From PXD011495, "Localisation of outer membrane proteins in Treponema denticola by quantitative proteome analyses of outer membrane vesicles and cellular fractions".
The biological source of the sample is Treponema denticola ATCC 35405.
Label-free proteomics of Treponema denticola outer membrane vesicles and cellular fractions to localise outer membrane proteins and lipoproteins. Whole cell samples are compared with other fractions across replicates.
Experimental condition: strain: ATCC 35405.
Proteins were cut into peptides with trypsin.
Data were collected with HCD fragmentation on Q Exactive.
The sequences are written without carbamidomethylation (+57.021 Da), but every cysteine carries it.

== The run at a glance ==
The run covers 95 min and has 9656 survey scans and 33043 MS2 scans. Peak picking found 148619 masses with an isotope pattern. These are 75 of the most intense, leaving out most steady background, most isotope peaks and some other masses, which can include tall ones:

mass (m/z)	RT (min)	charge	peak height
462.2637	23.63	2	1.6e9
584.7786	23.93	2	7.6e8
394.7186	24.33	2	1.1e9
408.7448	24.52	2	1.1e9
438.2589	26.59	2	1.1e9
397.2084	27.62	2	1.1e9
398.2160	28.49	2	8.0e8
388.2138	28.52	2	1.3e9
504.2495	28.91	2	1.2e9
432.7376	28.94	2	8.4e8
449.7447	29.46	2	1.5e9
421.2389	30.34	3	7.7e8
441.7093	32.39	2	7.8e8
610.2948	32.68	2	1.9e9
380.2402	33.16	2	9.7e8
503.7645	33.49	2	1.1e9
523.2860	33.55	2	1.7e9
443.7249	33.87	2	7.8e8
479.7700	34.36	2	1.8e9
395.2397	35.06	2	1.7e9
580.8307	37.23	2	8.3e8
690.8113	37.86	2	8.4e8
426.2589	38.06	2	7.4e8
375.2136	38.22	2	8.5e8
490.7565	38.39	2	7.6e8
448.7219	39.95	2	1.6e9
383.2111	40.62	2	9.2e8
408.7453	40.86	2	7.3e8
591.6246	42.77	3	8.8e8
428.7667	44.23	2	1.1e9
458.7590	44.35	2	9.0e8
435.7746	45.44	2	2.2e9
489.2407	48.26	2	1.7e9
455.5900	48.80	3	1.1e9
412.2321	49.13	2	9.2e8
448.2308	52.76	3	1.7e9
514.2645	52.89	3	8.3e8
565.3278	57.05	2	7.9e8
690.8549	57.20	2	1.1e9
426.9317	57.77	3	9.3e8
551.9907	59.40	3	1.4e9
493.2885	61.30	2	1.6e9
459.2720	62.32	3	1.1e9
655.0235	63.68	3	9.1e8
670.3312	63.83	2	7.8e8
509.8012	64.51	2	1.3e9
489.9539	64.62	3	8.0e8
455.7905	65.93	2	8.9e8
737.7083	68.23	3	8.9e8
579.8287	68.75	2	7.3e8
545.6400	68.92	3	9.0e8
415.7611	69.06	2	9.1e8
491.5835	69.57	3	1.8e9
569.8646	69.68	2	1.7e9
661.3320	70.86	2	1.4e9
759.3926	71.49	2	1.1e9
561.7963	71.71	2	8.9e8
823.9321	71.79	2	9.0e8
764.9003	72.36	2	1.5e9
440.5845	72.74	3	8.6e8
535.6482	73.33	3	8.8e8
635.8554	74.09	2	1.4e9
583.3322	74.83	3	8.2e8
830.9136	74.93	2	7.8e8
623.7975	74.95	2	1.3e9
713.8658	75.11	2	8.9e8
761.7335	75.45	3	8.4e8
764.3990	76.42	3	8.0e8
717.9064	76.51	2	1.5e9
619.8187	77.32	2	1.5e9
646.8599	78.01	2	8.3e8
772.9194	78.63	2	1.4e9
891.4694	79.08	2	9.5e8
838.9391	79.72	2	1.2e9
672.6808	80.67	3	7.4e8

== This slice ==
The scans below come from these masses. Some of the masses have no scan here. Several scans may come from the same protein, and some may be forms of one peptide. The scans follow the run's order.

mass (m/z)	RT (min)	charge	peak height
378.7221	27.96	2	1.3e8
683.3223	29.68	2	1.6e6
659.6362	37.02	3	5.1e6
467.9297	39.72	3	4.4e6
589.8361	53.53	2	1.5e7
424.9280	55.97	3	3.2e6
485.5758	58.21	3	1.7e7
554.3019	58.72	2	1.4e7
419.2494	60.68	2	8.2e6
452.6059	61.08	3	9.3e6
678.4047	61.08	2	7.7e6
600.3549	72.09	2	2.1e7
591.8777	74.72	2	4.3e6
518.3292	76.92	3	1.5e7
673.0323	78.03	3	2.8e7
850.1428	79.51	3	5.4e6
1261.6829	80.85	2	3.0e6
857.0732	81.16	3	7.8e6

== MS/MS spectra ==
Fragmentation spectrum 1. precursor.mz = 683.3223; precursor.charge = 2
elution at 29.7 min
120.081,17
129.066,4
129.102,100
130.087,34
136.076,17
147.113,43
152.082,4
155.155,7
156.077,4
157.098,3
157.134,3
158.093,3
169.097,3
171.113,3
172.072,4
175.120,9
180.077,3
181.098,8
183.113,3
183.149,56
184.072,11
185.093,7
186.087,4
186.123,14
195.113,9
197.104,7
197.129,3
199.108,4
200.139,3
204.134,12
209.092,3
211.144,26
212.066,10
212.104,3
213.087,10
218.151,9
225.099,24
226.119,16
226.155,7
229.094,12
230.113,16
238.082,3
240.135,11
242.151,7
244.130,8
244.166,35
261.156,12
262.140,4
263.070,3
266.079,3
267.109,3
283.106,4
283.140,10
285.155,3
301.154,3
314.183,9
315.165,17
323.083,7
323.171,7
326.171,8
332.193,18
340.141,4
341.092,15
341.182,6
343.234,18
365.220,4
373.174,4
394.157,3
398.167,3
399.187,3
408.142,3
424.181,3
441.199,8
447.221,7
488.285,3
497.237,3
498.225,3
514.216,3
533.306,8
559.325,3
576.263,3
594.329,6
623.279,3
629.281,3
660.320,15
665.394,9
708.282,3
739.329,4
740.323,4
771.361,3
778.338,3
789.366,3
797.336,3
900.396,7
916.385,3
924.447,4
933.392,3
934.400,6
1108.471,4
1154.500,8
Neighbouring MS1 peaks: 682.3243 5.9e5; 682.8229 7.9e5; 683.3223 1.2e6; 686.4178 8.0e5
Putative peptide: HSYSCGIAGVQGK at M+2, 0.90
Explained peaks: y1-H2O+ = 129.102, y1-NH3+ = 130.087, imm(Y) = 136.076, y1+ = 147.113, y2-H2O+ = 186.123, a2+ = 197.104, y2+ = 204.134, b2+ = 225.099, int GIA = 242.151, int GVQ = 285.155, y3-H2O+ = 314.183, y3-NH3+ = 315.165, y3+ = 332.193, y8++ = 365.220, b7-H2O++ = 394.157, y5+ = 488.285, y6+ = 559.325, b9+ = 933.392, b9+ M+1 = 934.400

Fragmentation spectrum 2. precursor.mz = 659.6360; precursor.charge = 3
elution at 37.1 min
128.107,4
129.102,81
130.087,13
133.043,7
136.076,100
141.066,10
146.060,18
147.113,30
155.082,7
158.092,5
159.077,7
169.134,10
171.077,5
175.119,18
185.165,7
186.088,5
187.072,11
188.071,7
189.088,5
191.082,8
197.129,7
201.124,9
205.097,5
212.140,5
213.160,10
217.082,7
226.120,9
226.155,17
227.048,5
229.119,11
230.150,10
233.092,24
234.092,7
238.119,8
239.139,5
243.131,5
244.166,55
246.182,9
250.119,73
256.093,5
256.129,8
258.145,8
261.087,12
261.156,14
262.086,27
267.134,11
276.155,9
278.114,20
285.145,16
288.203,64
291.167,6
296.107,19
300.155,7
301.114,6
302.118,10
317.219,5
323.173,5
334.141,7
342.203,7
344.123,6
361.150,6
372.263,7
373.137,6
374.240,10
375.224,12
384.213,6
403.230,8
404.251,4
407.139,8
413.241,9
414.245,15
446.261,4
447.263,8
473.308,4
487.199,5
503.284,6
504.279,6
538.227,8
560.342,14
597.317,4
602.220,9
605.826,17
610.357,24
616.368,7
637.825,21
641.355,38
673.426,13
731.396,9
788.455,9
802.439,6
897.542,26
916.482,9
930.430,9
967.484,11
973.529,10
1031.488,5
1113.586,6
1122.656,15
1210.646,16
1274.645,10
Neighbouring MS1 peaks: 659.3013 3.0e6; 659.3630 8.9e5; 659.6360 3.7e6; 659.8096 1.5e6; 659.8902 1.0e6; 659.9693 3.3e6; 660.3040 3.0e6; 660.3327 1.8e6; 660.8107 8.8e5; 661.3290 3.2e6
Putative peptide: NYTCYPGM(ox)GQDLSTKPK at M+1, 0.90; NYTCYP(ox)GMGQDLSTKPK at M+1, 0.05
Too few site-determining ions to place the modification firmly.
Explained peaks (first sequence): y1-H2O+ = 129.102, y1-NH3+ = 130.087, imm(C(cam)) = 133.043, imm(Y) = 136.076, y1+ = 147.113, y2-H2O+ = 226.155, y2+ = 244.166, a2+ = 250.119, b2-NH3+ = 261.087, int GM(ox)G = 262.086, b2+ = 278.114, int GQD = 301.114, int PGM(ox) = 302.118, b3-H2O+ = 361.150, y3+ = 372.263, y4+ = 473.308, int PGM(ox)GQ = 487.199, y5+ = 560.342, y12-CH4SO++ = 605.826, y12++ = 637.825, y6+ = 673.426, y7+ = 788.455, y9+ = 973.529, y11-CH4SO+ = 1113.586, y12-CH4SO+ = 1210.646, y12+ = 1274.645

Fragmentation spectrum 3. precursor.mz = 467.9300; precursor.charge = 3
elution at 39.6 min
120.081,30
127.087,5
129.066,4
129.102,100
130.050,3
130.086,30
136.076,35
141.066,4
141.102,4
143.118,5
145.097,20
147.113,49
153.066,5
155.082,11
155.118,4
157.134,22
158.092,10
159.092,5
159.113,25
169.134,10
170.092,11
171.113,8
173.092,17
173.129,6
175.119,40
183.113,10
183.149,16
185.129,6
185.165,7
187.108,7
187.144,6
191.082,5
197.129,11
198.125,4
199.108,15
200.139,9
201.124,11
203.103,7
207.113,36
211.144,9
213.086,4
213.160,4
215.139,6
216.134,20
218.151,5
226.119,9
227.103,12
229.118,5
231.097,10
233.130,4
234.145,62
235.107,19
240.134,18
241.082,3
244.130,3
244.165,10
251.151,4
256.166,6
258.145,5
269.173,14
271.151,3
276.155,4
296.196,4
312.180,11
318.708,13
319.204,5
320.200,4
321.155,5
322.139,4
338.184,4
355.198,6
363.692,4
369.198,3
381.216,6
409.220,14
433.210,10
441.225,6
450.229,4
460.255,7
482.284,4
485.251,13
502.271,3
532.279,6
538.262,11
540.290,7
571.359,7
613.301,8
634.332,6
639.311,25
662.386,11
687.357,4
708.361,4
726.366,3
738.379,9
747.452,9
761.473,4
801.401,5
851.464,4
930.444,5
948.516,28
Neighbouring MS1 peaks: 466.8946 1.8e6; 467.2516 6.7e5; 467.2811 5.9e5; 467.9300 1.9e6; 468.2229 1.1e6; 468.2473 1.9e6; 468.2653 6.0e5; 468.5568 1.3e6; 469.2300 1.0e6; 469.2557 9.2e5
Putative peptide: VPEKPIVTEAYR, 0.99
Explained peaks: imm(Y) = 136.076, y1-NH3+ = 158.092, a2+ = 169.134, y1+ = 175.119, b2+ = 197.129, y2-NH3+ = 321.155, y2+ = 338.184, y3+ = 409.220, y4+ = 538.262, y5+ = 639.311, y6+ = 738.379, y7+ = 851.464, y8+ = 948.516

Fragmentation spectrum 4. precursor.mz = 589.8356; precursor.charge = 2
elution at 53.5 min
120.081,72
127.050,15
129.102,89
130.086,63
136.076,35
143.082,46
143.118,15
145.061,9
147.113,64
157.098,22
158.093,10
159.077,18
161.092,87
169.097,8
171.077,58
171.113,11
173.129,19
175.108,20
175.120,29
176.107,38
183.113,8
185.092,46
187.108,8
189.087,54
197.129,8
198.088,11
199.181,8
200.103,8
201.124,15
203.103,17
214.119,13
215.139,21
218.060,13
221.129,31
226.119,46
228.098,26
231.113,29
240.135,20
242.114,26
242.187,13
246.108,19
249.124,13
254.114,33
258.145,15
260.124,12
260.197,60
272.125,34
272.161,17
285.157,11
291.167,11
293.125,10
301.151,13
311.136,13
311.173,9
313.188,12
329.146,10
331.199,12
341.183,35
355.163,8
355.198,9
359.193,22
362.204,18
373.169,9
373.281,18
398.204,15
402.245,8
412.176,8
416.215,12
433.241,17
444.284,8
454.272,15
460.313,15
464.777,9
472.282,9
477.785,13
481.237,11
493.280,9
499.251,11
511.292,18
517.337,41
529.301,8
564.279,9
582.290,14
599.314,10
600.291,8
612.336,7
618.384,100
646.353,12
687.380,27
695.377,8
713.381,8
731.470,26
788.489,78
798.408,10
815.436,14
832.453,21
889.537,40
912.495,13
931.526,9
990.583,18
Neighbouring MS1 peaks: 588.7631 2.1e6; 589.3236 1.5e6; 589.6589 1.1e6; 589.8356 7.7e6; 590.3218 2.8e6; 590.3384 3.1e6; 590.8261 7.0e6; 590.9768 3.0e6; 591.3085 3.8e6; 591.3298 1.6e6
Putative peptide: TSTTGITGSILK, 0.99
Explained peaks: y1-H2O+ = 129.102, y1-NH3+ = 130.086, y1+ = 147.113, a2+ = 161.092, b2-H2O+ = 171.077, b2+ = 189.087, int TGS-H2O = 228.098, int GSI-H2O = 240.135, int TTG-H2O = 242.114, y2-H2O+ = 242.187, int TGS = 246.108, int GSI = 258.145, int TTG = 260.124, y2+ = 260.197, b3-H2O+ = 272.125, int TGI = 272.161, int ITGS = 359.193, b4-H2O+ = 373.169, y3+ = 373.281, y4+ = 460.313, y5+ = 517.337, y6+ = 618.384, y7+ = 731.470, y8+ = 788.489, y9+ = 889.537, y10+ = 990.583

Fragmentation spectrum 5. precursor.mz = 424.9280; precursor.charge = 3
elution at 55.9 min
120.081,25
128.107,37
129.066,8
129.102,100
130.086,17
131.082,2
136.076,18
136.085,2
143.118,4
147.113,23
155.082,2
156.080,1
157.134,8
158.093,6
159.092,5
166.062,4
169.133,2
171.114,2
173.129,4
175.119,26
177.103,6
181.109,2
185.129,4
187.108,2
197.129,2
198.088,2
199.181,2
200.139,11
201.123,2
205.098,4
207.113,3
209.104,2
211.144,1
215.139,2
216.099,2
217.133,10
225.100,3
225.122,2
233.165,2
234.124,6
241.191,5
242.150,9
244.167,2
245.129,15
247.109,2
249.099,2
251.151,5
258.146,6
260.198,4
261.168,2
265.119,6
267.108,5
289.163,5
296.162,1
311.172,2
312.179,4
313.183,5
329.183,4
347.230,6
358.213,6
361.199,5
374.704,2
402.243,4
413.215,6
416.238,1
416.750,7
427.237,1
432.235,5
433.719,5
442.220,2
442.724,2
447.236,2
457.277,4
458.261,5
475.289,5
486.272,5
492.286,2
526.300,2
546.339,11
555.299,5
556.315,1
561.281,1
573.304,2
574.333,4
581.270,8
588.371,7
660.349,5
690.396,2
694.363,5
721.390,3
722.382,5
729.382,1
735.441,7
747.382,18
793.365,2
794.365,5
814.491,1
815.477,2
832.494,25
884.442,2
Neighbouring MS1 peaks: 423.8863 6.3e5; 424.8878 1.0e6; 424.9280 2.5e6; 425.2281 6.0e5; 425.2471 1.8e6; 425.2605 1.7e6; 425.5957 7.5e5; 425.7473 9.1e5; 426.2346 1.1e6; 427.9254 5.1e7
Putative peptide: GALAKPFIQSLK, 0.99
Explained peaks: imm(F) = 120.081, b2+ = 129.066, y1-H2O+ = 129.102, y1-NH3+ = 130.086, y1+ = 147.113, b3+ = 242.150, y2+ = 260.198, int IQS-H2O = 311.172, b4+ = 313.183, int IQS = 329.183, y3+ = 347.230, int PFI = 358.213, y7++ = 416.750, y4-H2O+ = 457.277, y4-NH3+ = 458.261, y4+ = 475.289, int PFIQ = 486.272, int PFIQS = 573.304, y5+ = 588.371, y6+ = 735.441, y7+ = 832.494

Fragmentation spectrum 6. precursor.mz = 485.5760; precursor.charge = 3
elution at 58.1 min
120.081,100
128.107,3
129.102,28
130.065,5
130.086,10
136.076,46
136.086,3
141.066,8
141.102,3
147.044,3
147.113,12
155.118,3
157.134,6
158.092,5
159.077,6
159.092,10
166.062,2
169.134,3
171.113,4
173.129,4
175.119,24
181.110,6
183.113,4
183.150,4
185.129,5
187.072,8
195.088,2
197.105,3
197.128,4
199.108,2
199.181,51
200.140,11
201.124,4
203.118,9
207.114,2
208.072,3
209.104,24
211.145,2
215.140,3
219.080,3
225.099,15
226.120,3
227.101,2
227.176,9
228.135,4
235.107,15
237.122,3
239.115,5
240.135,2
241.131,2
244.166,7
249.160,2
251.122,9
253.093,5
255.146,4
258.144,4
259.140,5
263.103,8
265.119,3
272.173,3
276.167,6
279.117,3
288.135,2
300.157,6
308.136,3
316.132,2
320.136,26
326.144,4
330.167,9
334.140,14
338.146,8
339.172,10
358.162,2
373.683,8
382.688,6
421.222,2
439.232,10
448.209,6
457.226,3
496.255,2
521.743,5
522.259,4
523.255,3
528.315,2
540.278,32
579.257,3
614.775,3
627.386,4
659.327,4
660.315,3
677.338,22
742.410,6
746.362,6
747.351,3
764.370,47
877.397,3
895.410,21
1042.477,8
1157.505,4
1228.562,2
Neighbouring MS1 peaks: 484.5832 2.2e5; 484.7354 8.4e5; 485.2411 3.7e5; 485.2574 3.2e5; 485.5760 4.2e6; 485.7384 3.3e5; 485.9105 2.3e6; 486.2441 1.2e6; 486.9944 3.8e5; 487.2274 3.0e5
Putative peptide: IIADFMSHTYTR, 0.99
Explained peaks: imm(F) = 120.081, imm(Y) = 136.076, int IA-CO = 157.134, y1-NH3+ = 158.092, int AD-CO = 159.077, y1+ = 175.119, int IA = 185.129, int AD = 187.072, int SH-CO = 197.105, a2+ = 199.181, int MS = 219.080, int SH = 225.099, b2+ = 227.176, int DF-CO = 235.107, int TY-CO = 237.122, int HT = 239.115, int FM-CO = 251.122, y2-NH3+ = 259.140, int DF = 263.103, int TY = 265.119, y2+ = 276.167, int FM = 279.117, int IAD = 300.157, int SHT-H2O = 308.136, int SHT = 326.144, y5-H2O++ = 330.167, int ADF = 334.140, y5++ = 339.172, y6-H2O++ = 373.683, y6++ = 382.688, y3-H2O+ = 421.222, y3+ = 439.232, y7++ = 448.209, y8++ = 521.743, y4-NH3+ = 523.255, y4+ = 540.278, y9++ = 579.257, y10++ = 614.775, y5-H2O+ = 659.327, y5-NH3+ = 660.315, y5+ = 677.338, y6-H2O+ = 746.362, y6+ = 764.370, y7-H2O+ = 877.397, y7+ = 895.410, y8+ = 1042.477, y9+ = 1157.505

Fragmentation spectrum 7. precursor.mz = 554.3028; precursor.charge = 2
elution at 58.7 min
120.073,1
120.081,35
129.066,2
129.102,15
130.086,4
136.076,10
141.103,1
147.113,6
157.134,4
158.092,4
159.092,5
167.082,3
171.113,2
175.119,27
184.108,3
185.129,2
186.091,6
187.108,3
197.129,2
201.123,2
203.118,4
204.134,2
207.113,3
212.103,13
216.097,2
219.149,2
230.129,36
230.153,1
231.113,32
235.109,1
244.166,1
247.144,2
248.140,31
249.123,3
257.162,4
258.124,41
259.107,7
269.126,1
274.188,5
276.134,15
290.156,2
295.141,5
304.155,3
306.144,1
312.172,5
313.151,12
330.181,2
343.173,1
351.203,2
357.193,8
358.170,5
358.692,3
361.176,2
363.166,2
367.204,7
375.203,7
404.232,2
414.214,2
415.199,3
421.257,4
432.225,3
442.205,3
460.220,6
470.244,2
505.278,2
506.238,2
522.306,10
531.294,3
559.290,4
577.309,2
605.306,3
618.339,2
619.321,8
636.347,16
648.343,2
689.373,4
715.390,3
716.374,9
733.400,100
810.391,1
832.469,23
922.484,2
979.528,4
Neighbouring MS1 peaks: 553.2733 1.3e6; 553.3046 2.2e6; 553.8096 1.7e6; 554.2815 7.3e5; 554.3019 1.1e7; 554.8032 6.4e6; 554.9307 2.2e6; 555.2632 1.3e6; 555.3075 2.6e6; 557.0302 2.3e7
Putative peptide: QFVPNTFVR, 0.99
Explained peaks: imm(F) = 120.081, y1-NH3+ = 158.092, y1+ = 175.119, int PN-CO = 184.108, int VP = 197.129, int PN = 212.103, int NT = 216.097, int FV-CO = 219.149, int TF-H2O = 231.113, int FV = 247.144, a2+ = 248.140, int TF = 249.123, y2-NH3+ = 257.162, b2-H2O+ = 258.124, b2-NH3+ = 259.107, y2+ = 274.188, b2+ = 276.134, int PNT-H2O = 295.141, int PNT = 313.151, b3-H2O+ = 357.193, y6-NH3++ = 358.692, int NTF = 363.166, y6++ = 367.204, b3+ = 375.203, y3-NH3+ = 404.232, y3+ = 421.257, int PNTF = 460.220, y4-NH3+ = 505.278, y4+ = 522.306, int PNTFV = 559.290, y5-H2O+ = 618.339, y5-NH3+ = 619.321, y5+ = 636.347, y6-H2O+ = 715.390, y6-NH3+ = 716.374, y6+ = 733.400, y7+ = 832.469

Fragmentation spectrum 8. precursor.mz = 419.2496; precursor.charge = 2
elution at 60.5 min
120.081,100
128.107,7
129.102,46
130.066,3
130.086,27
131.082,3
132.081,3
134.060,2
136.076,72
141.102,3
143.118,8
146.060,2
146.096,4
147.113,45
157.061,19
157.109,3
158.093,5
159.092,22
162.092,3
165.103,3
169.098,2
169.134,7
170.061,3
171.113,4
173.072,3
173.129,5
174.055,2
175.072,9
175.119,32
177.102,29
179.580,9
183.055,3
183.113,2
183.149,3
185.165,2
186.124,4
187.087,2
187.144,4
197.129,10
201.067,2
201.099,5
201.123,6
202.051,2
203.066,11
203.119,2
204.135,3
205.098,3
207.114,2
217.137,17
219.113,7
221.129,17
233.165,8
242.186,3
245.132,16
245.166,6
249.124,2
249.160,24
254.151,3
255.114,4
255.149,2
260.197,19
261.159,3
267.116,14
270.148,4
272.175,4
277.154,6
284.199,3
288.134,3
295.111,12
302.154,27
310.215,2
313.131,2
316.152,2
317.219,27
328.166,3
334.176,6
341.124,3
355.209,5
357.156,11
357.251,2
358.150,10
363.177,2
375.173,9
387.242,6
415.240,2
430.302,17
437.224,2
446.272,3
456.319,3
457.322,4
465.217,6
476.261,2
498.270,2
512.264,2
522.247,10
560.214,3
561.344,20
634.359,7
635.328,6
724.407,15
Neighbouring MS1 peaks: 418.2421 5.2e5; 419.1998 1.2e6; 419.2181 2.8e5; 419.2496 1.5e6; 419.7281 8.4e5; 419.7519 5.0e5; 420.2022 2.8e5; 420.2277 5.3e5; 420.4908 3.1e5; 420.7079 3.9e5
Putative peptide: IYMIGIK, 0.99
Explained peaks: y1-H2O+ = 129.102, y1-NH3+ = 130.086, imm(Y) = 136.076, y1+ = 147.113, y2-H2O+ = 242.186, a2+ = 249.160, y2+ = 260.197, b2+ = 277.154, int IGI = 284.199, int MIG = 302.154, y3+ = 317.219, int MIGI = 415.240, y4+ = 430.302, int YMIG = 465.217, y5+ = 561.344, y6+ = 724.407

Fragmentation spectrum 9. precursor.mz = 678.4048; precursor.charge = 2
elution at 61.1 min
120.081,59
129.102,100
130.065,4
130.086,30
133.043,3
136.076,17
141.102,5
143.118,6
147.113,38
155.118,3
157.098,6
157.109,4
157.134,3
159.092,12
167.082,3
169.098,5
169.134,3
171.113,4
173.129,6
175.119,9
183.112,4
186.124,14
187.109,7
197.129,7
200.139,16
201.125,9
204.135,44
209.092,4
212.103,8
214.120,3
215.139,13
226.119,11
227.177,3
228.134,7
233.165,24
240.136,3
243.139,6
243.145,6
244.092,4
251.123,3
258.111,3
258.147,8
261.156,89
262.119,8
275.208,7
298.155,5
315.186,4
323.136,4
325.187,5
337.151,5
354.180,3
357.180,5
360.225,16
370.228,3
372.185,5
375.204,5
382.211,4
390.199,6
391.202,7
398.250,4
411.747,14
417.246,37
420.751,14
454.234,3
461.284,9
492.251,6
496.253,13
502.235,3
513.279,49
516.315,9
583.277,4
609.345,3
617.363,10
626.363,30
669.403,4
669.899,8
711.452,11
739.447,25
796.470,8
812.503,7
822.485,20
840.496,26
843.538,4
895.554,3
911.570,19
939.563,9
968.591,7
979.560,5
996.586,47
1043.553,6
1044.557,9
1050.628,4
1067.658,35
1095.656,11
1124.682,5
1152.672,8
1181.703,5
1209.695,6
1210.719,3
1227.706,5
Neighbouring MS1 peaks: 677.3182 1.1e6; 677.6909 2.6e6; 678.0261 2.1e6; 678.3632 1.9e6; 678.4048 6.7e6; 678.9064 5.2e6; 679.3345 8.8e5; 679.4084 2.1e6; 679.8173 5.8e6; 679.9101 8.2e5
Putative peptide: RAGIDLITVGVGGK, 0.99
Explained peaks: y1-H2O+ = 129.102, y1-NH3+ = 130.086, int GI-CO = 143.118, y1+ = 147.113, int VG = 157.098, int GI = 171.113, int TV-CO = 173.129, int TV-H2O = 183.112, y2-H2O+ = 186.124, y2-NH3+ = 187.109, int IT-H2O = 197.129, int TV = 201.125, y2+ = 204.135, int GVG = 214.120, int IT = 215.139, int LI = 227.177, int TVG-H2O = 240.136, y3-H2O+ = 243.145, int TVG = 258.147, y3+ = 261.156, int AGID = 357.180, y4+ = 360.225, b7++ = 370.228, b4+ = 398.250, b8-H2O++ = 411.747, y5+ = 417.246, b8++ = 420.751, b9-H2O++ = 461.284, b5-NH3+ = 496.253, b5+ = 513.279, y6+ = 516.315, y7+ = 617.363, b6+ = 626.363, prec-H2O++ = 669.403, prec-NH3++ = 669.899, a7+ = 711.452, b7+ = 739.447, a8+ = 812.503, b8-H2O+ = 822.485, b8+ = 840.496, y9+ = 843.538, a9+ = 911.570, b9+ = 939.563, a10+ = 968.591, b10-NH3+ = 979.560, b10+ = 996.586, a11+ = 1067.658, b11+ = 1095.656, a12+ = 1124.682, b12+ = 1152.672, a13+ = 1181.703, b13+ = 1209.695

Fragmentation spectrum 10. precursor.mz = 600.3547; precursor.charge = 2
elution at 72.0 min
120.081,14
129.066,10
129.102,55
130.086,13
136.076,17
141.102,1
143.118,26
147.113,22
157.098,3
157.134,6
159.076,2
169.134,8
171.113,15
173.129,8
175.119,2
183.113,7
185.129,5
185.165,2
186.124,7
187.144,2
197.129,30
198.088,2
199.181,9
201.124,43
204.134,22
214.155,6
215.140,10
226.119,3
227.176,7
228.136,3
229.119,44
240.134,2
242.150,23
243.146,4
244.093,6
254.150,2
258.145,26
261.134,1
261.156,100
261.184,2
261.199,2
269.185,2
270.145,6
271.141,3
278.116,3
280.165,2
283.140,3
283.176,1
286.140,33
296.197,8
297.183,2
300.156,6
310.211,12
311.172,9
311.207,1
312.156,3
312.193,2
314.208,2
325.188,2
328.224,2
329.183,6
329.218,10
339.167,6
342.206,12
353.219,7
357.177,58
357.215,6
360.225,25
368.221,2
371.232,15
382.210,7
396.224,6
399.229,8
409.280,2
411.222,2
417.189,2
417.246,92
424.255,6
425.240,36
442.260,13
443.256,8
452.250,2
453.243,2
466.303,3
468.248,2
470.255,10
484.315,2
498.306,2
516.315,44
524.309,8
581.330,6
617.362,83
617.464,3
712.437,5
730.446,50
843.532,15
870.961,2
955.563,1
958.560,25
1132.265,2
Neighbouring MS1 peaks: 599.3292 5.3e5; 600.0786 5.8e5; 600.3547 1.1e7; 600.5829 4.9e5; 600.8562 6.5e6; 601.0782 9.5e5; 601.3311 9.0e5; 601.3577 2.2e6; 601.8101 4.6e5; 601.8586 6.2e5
Against scan 9, the neutral mass is about 156.10 Da lighter. Shared peaks include scan 9's y1+, y2+, y3+, y4+, y5+, y6+, y7+ and y9+. Moved by the same mass: that scan's b4+ to 242.150 (b3+ here), b5+ to 357.177 (b4+ here).
Putative peptide: AGIDLITVGVGGK, 0.99
Explained peaks: b2+ = 129.066, y1-H2O+ = 129.102, y1-NH3+ = 130.086, int GI-CO = 143.118, y1+ = 147.113, int VG = 157.098, int GI = 171.113, int TV-CO = 173.129, int TV-H2O = 183.113, y2-H2O+ = 186.124, int IT-CO = 187.144, int IT-H2O = 197.129, int LI-CO = 199.181, int TV = 201.124, y2+ = 204.134, a3+ = 214.155, int IT = 215.140, int LI = 227.176, int ID = 229.119, int TVG-H2O = 240.134, b3+ = 242.150, y3-H2O+ = 243.146, int TVG = 258.145, y3+ = 261.156, int GVGG = 271.141, int GID = 286.140, int ITV-H2O = 296.197, int LIT-H2O = 310.211, int ITV = 314.208, int LIT = 328.224, a4+ = 329.183, b4-H2O+ = 339.167, b4+ = 357.177, y8-NH3++ = 357.215, y4+ = 360.225, int ITVG = 371.232, y5+ = 417.246, b5-H2O+ = 452.250, y6+ = 516.315, y7+ = 617.362, y8-H2O+ = 712.437, y8+ = 730.446, y9+ = 843.532, y10+ = 958.560

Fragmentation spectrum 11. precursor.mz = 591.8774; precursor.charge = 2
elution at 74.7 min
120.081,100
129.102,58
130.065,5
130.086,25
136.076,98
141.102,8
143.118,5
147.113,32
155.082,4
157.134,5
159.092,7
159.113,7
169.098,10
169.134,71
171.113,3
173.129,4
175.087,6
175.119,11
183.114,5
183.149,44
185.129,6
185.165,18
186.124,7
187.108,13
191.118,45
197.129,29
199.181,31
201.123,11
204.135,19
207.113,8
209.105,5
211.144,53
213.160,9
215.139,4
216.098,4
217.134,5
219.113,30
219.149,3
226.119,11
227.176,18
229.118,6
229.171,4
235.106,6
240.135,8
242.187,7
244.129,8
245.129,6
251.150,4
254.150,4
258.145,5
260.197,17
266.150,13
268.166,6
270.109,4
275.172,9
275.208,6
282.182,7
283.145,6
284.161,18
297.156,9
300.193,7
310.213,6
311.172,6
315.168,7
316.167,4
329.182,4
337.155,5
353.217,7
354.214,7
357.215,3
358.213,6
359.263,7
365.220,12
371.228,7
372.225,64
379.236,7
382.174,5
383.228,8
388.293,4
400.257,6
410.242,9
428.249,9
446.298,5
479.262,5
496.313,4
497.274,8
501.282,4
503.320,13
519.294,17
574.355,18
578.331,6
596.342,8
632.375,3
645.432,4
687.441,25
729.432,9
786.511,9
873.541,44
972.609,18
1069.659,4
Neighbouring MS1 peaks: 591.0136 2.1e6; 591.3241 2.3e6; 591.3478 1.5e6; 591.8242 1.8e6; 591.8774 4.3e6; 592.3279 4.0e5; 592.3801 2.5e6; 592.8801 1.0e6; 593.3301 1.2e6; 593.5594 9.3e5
Putative peptide: LPVSVLAGSVIK, 0.99
Explained peaks: y1-H2O+ = 129.102, y1-NH3+ = 130.086, y1+ = 147.113, a2+ = 183.149, b2+ = 211.144, int AGS = 216.098, int GSV-H2O = 226.119, y2-H2O+ = 242.187, int GSV = 244.129, y2+ = 260.197, int PVS-H2O = 266.150, int SVL-H2O = 282.182, int PVS = 284.161, int SVL = 300.193, b3+ = 310.213, int AGSV = 315.168, int LAGS = 329.182, int GSVI = 357.215, y3+ = 359.263, int SVLA = 371.228, b4-H2O+ = 379.236, int PVSV = 383.228, y4+ = 446.298, b5+ = 496.313, y5+ = 503.320, y6+ = 574.355, y7+ = 687.441, y8+ = 786.511, y9+ = 873.541, y10+ = 972.609, y11+ = 1069.659

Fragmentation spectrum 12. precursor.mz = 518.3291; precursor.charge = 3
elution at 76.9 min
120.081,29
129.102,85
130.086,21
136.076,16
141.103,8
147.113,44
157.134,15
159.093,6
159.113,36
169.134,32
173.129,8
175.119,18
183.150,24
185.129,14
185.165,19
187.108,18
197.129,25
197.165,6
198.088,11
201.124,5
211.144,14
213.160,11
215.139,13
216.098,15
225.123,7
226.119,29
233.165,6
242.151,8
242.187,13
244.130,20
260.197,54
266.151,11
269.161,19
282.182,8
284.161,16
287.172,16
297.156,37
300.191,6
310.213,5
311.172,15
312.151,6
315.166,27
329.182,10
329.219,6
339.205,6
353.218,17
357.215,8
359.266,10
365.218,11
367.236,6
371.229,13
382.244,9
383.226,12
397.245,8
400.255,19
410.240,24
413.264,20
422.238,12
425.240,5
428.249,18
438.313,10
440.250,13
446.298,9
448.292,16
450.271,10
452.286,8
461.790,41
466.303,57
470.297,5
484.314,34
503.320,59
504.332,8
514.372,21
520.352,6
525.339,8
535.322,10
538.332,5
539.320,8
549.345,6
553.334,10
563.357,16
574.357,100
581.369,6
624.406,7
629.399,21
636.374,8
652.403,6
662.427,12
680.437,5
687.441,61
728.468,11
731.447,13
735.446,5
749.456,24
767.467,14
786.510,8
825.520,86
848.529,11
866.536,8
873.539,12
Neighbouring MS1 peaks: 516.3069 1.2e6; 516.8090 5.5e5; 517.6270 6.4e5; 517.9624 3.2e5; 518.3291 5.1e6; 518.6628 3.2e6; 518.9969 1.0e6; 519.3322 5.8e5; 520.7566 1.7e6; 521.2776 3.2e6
Against scan 11, the neutral mass is about 370.23 Da heavier. The peaks in common include scan 11's y2+, y3+, y4+, y5+, y6+, y7+, y8+ and y9+. Shifted by that mass: that scan's b2+ to 581.369 (b5+ here), b3+ to 680.437 (b6+ here), b5+ to 866.536 (b8+ here).
Putative peptide: ELKLPVSVLAGSVIK, 0.99
Explained peaks: y1-H2O+ = 129.102, y1-NH3+ = 130.086, y1+ = 147.113, int AGS-H2O = 198.088, a2+ = 215.139, int AGS = 216.098, b2-H2O+ = 225.123, int GSV-H2O = 226.119, int LAG = 242.151, y2-H2O+ = 242.187, int GSV = 244.130, y2+ = 260.197, int PVS-H2O = 266.151, b5-H2O++ = 282.182, int PVS = 284.161, int SVL = 300.191, int LPV = 310.213, int AGSV = 315.166, int LAGS = 329.182, b3-H2O+ = 353.218, int GSVI = 357.215, y3+ = 359.266, b3+ = 371.229, int LPVS = 397.245, y4+ = 446.298, b4-H2O+ = 466.303, b4+ = 484.314, y5+ = 503.320, b5-H2O+ = 563.357, y6+ = 574.357, b5+ = 581.369, b6-H2O+ = 662.427, b6+ = 680.437, y7+ = 687.441, b7-H2O+ = 749.456, b7+ = 767.467, y8+ = 786.510, b8-H2O+ = 848.529, b8+ = 866.536, y9+ = 873.539

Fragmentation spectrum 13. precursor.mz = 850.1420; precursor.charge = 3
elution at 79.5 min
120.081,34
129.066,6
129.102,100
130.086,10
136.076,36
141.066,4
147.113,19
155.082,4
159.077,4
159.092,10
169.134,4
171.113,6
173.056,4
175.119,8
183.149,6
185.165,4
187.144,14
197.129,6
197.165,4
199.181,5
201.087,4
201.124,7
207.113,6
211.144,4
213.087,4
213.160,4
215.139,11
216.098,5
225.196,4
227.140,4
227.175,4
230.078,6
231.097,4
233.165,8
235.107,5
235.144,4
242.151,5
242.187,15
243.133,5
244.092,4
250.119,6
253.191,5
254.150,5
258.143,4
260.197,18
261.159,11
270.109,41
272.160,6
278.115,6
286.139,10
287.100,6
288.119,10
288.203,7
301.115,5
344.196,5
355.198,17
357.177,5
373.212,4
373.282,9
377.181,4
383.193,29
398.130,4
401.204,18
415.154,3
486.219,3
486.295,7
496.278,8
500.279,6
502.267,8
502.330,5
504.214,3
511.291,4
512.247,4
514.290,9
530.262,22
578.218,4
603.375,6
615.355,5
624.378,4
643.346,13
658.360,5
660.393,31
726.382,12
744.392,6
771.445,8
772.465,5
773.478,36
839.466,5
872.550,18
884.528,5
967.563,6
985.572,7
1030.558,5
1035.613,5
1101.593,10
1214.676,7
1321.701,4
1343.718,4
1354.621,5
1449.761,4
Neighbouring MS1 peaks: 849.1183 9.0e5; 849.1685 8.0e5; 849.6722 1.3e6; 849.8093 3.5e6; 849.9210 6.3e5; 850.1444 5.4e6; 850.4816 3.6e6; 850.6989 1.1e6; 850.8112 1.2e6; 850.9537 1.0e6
Putative peptide: LKPGDIFITIGAGDNYVLGTEILK at M+1, 0.99
Explained peaks: imm(F) = 120.081, y1-H2O+ = 129.102, y1-NH3+ = 130.086, imm(Y) = 136.076, y1+ = 147.113, y3++ = 187.144, int IGA = 242.151, b2+ = 242.187, int AGD = 244.092, int TIG-H2O = 254.150, y2+ = 260.197, int PGD = 270.109, int TIG = 272.160, int GDI = 286.139, int GDN = 287.100, int GTE = 288.119, int GAGD = 301.115, y3+ = 373.282, int NYV = 377.181, int PGDI = 383.193, int LGTE = 401.204, y4+ = 502.330, b5+ = 511.291, int PGDIF = 530.262, y5+ = 603.375, b6+ = 624.378, int PGDIFI = 643.346, y6+ = 660.393, b7+ = 771.445, y7+ = 773.478, y8+ = 872.550, b8+ = 884.528, b9-H2O+ = 967.563, b9+ = 985.572, y9+ = 1035.613, y12+ = 1321.701, y14+ = 1449.761

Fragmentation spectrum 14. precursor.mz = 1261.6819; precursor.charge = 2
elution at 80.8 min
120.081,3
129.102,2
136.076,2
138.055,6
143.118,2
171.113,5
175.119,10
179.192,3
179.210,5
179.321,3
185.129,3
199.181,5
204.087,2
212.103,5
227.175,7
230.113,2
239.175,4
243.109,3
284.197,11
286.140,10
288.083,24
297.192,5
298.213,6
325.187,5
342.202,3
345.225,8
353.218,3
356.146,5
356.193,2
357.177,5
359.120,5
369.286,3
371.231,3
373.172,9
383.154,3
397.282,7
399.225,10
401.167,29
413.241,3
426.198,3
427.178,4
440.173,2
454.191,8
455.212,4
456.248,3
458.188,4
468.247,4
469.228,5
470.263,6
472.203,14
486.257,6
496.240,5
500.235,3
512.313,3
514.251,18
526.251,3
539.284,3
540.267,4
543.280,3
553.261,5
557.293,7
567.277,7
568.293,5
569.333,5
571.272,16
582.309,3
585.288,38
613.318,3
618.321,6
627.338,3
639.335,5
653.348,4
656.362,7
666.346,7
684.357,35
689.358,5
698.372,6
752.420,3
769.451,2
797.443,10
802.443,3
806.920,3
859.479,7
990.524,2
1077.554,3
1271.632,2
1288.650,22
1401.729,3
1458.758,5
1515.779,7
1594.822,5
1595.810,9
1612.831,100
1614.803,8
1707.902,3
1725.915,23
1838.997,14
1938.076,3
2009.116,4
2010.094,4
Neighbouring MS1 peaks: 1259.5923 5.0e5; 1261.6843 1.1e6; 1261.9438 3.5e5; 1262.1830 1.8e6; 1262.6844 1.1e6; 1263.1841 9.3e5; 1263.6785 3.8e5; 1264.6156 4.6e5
Putative peptide: DGDLIAVILPGGLPNSSTLAGSEAVR, 0.99
Explained peaks: int AV-CO = 143.118, int AV = 171.113, y1+ = 175.119, int IA = 185.129, int LI-CO = 199.181, int PN = 212.103, int LI = 227.175, int IAV = 284.197, int GDL = 286.140, b3+ = 288.083, int LIA = 298.213, int LPN = 325.187, int DLI = 342.202, y3+ = 345.225, a4+ = 373.172, b4-H2O+ = 383.154, int LIAV = 397.282, int GDLI = 399.225, b4+ = 401.167, int DLIA = 413.241, a5+ = 486.257, b5-H2O+ = 496.240, b5+ = 514.251, a6+ = 557.293, b6-H2O+ = 567.277, b6+ = 585.288, y6+ = 618.321, a7+ = 656.362, b7-H2O+ = 666.346, b7+ = 684.357, y7+ = 689.358, a8+ = 769.451, b8+ = 797.443, y8+ = 802.443, y17++ = 806.920, y10+ = 990.524, y11+ = 1077.554, y13-NH3+ = 1271.632, y13+ = 1288.650, y14+ = 1401.729, y15+ = 1458.758, y16+ = 1515.779, y17-H2O+ = 1594.822, y17-NH3+ = 1595.810, y17+ = 1612.831, y18-H2O+ = 1707.902, y18+ = 1725.915, y19+ = 1838.997, y20+ = 1938.076, y21+ = 2009.116

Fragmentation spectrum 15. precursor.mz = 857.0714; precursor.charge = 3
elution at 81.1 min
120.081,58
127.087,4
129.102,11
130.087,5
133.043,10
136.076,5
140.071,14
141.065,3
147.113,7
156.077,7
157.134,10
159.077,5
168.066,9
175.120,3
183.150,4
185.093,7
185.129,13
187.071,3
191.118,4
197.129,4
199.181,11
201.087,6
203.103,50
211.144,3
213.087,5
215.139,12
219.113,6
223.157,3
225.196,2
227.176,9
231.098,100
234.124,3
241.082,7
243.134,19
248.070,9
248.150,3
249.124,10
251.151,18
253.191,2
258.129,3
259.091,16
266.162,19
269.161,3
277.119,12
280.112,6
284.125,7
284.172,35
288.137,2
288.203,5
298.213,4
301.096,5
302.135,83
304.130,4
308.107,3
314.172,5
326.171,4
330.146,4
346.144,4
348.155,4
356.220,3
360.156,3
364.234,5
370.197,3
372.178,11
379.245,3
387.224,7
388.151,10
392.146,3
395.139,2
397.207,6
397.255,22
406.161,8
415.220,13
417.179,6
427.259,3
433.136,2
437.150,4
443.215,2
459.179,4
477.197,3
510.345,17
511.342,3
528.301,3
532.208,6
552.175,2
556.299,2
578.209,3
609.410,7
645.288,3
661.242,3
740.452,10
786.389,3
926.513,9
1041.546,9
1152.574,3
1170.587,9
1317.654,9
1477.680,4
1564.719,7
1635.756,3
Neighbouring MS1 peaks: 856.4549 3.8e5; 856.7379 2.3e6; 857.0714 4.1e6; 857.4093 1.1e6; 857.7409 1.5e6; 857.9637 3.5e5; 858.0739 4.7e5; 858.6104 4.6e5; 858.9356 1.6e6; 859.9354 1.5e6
Putative peptide: TEALLEEFASCFEDADMVILHK at M+1, 0.99
Explained peaks: imm(F) = 120.081, y1-H2O+ = 129.102, y1-NH3+ = 130.087, imm(C(cam)) = 133.043, int AS-H2O = 141.065, y1+ = 147.113, int AL-CO = 157.134, int AS = 159.077, int AL = 185.129, int DA = 187.071, int FA-CO = 191.118, int LL-CO = 199.181, int EA = 201.087, a2+ = 203.103, b2-H2O+ = 213.087, int LE-CO = 215.139, int FA = 219.113, int LH-CO = 223.157, int LL = 227.176, b2+ = 231.098, int EE-H2O = 241.082, int LE = 243.134, int SC = 248.070, int EF-CO = 249.124, int LH = 251.151, int EE = 259.091, y2-H2O+ = 266.162, int EF = 277.119, int CF-CO = 280.112, b3-H2O+ = 284.125, y2+ = 284.172, int ALL = 298.213, b3+ = 302.135, int CF = 308.107, int EAL = 314.172, int EFA-H2O = 330.146, int DMV = 346.144, int EFA = 348.155, int LLE = 356.220, int ILH = 364.234, int LEE = 372.178, y3-H2O+ = 379.245, a4+ = 387.224, int EEF-H2O = 388.151, int FED = 392.146, int SCF = 395.139, b4-H2O+ = 397.207, y3+ = 397.255, int EEF = 406.161, b4+ = 415.220, int ADMV = 417.179, int EALL = 427.259, int CFE = 437.150, int EEFA = 477.197, y4+ = 510.345, b5+ = 528.301, int CFED = 552.175, y5+ = 609.410, y6+ = 740.452, b7+ = 786.389, y8+ = 926.513, y9+ = 1041.546, y10-H2O+ = 1152.574, y10+ = 1170.587, y11+ = 1317.654, y12+ = 1477.680, y13+ = 1564.719, y14+ = 1635.756

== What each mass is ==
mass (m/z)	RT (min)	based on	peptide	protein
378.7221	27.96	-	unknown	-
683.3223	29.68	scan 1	HSYSCGIAGVQGK at M+2	murC
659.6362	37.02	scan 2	NYTCYPGM(ox)GQDLSTKPK at M+1 (site uncertain)	DJ-1 family protein (Q73JT5)
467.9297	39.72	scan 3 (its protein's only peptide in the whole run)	VPEKPIVTEAYR	Methyl-accepting chemotaxis protein (Q73KS5) (rests on one peptide)
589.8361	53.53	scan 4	TSTTGITGSILK	murC
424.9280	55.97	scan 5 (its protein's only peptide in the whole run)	GALAKPFIQSLK	PD-(D/E)XK endonuclease-like domain-containing protein (Q73RK2) (rests on one peptide)
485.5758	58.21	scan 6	IIADFMSHTYTR	murC
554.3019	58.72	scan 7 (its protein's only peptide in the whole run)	QFVPNTFVR	Hemerythrin-related protein (Q73NY7) (rests on one peptide)
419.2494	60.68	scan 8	IYMIGIK	murC
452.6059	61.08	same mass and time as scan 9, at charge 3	RAGIDLITVGVGGK	DJ-1 family protein (Q73JT5)
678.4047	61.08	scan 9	RAGIDLITVGVGGK	DJ-1 family protein (Q73JT5)
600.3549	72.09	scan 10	AGIDLITVGVGGK	DJ-1 family protein (Q73JT5)
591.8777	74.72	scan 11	LPVSVLAGSVIK	murC
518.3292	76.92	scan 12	ELKLPVSVLAGSVIK	murC
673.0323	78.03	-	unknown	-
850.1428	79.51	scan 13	LKPGDIFITIGAGDNYVLGTEILK at M+1	murC
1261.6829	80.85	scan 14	DGDLIAVILPGGLPNSSTLAGSEAVR	DJ-1 family protein (Q73JT5)
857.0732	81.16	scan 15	TEALLEEFASCFEDADMVILHK at M+1	murC

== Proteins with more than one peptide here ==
- Scans 1, 4, 6, 8, 11, 12, 13 and 15: 8 peptides of UDP-N-acetylmuramate--L-alanine ligase (murC, Q73NR7). These scans cover residues 15-21, 114-153, 375-408 and 454-477 of its 480 residues.
- Scans 2, 9, 10 and 14: 4 peptides of DJ-1 family protein (TDE_2500, Q73JT5). These scans cover residues 26-39, 62-87 and 121-137 of its 184 residues.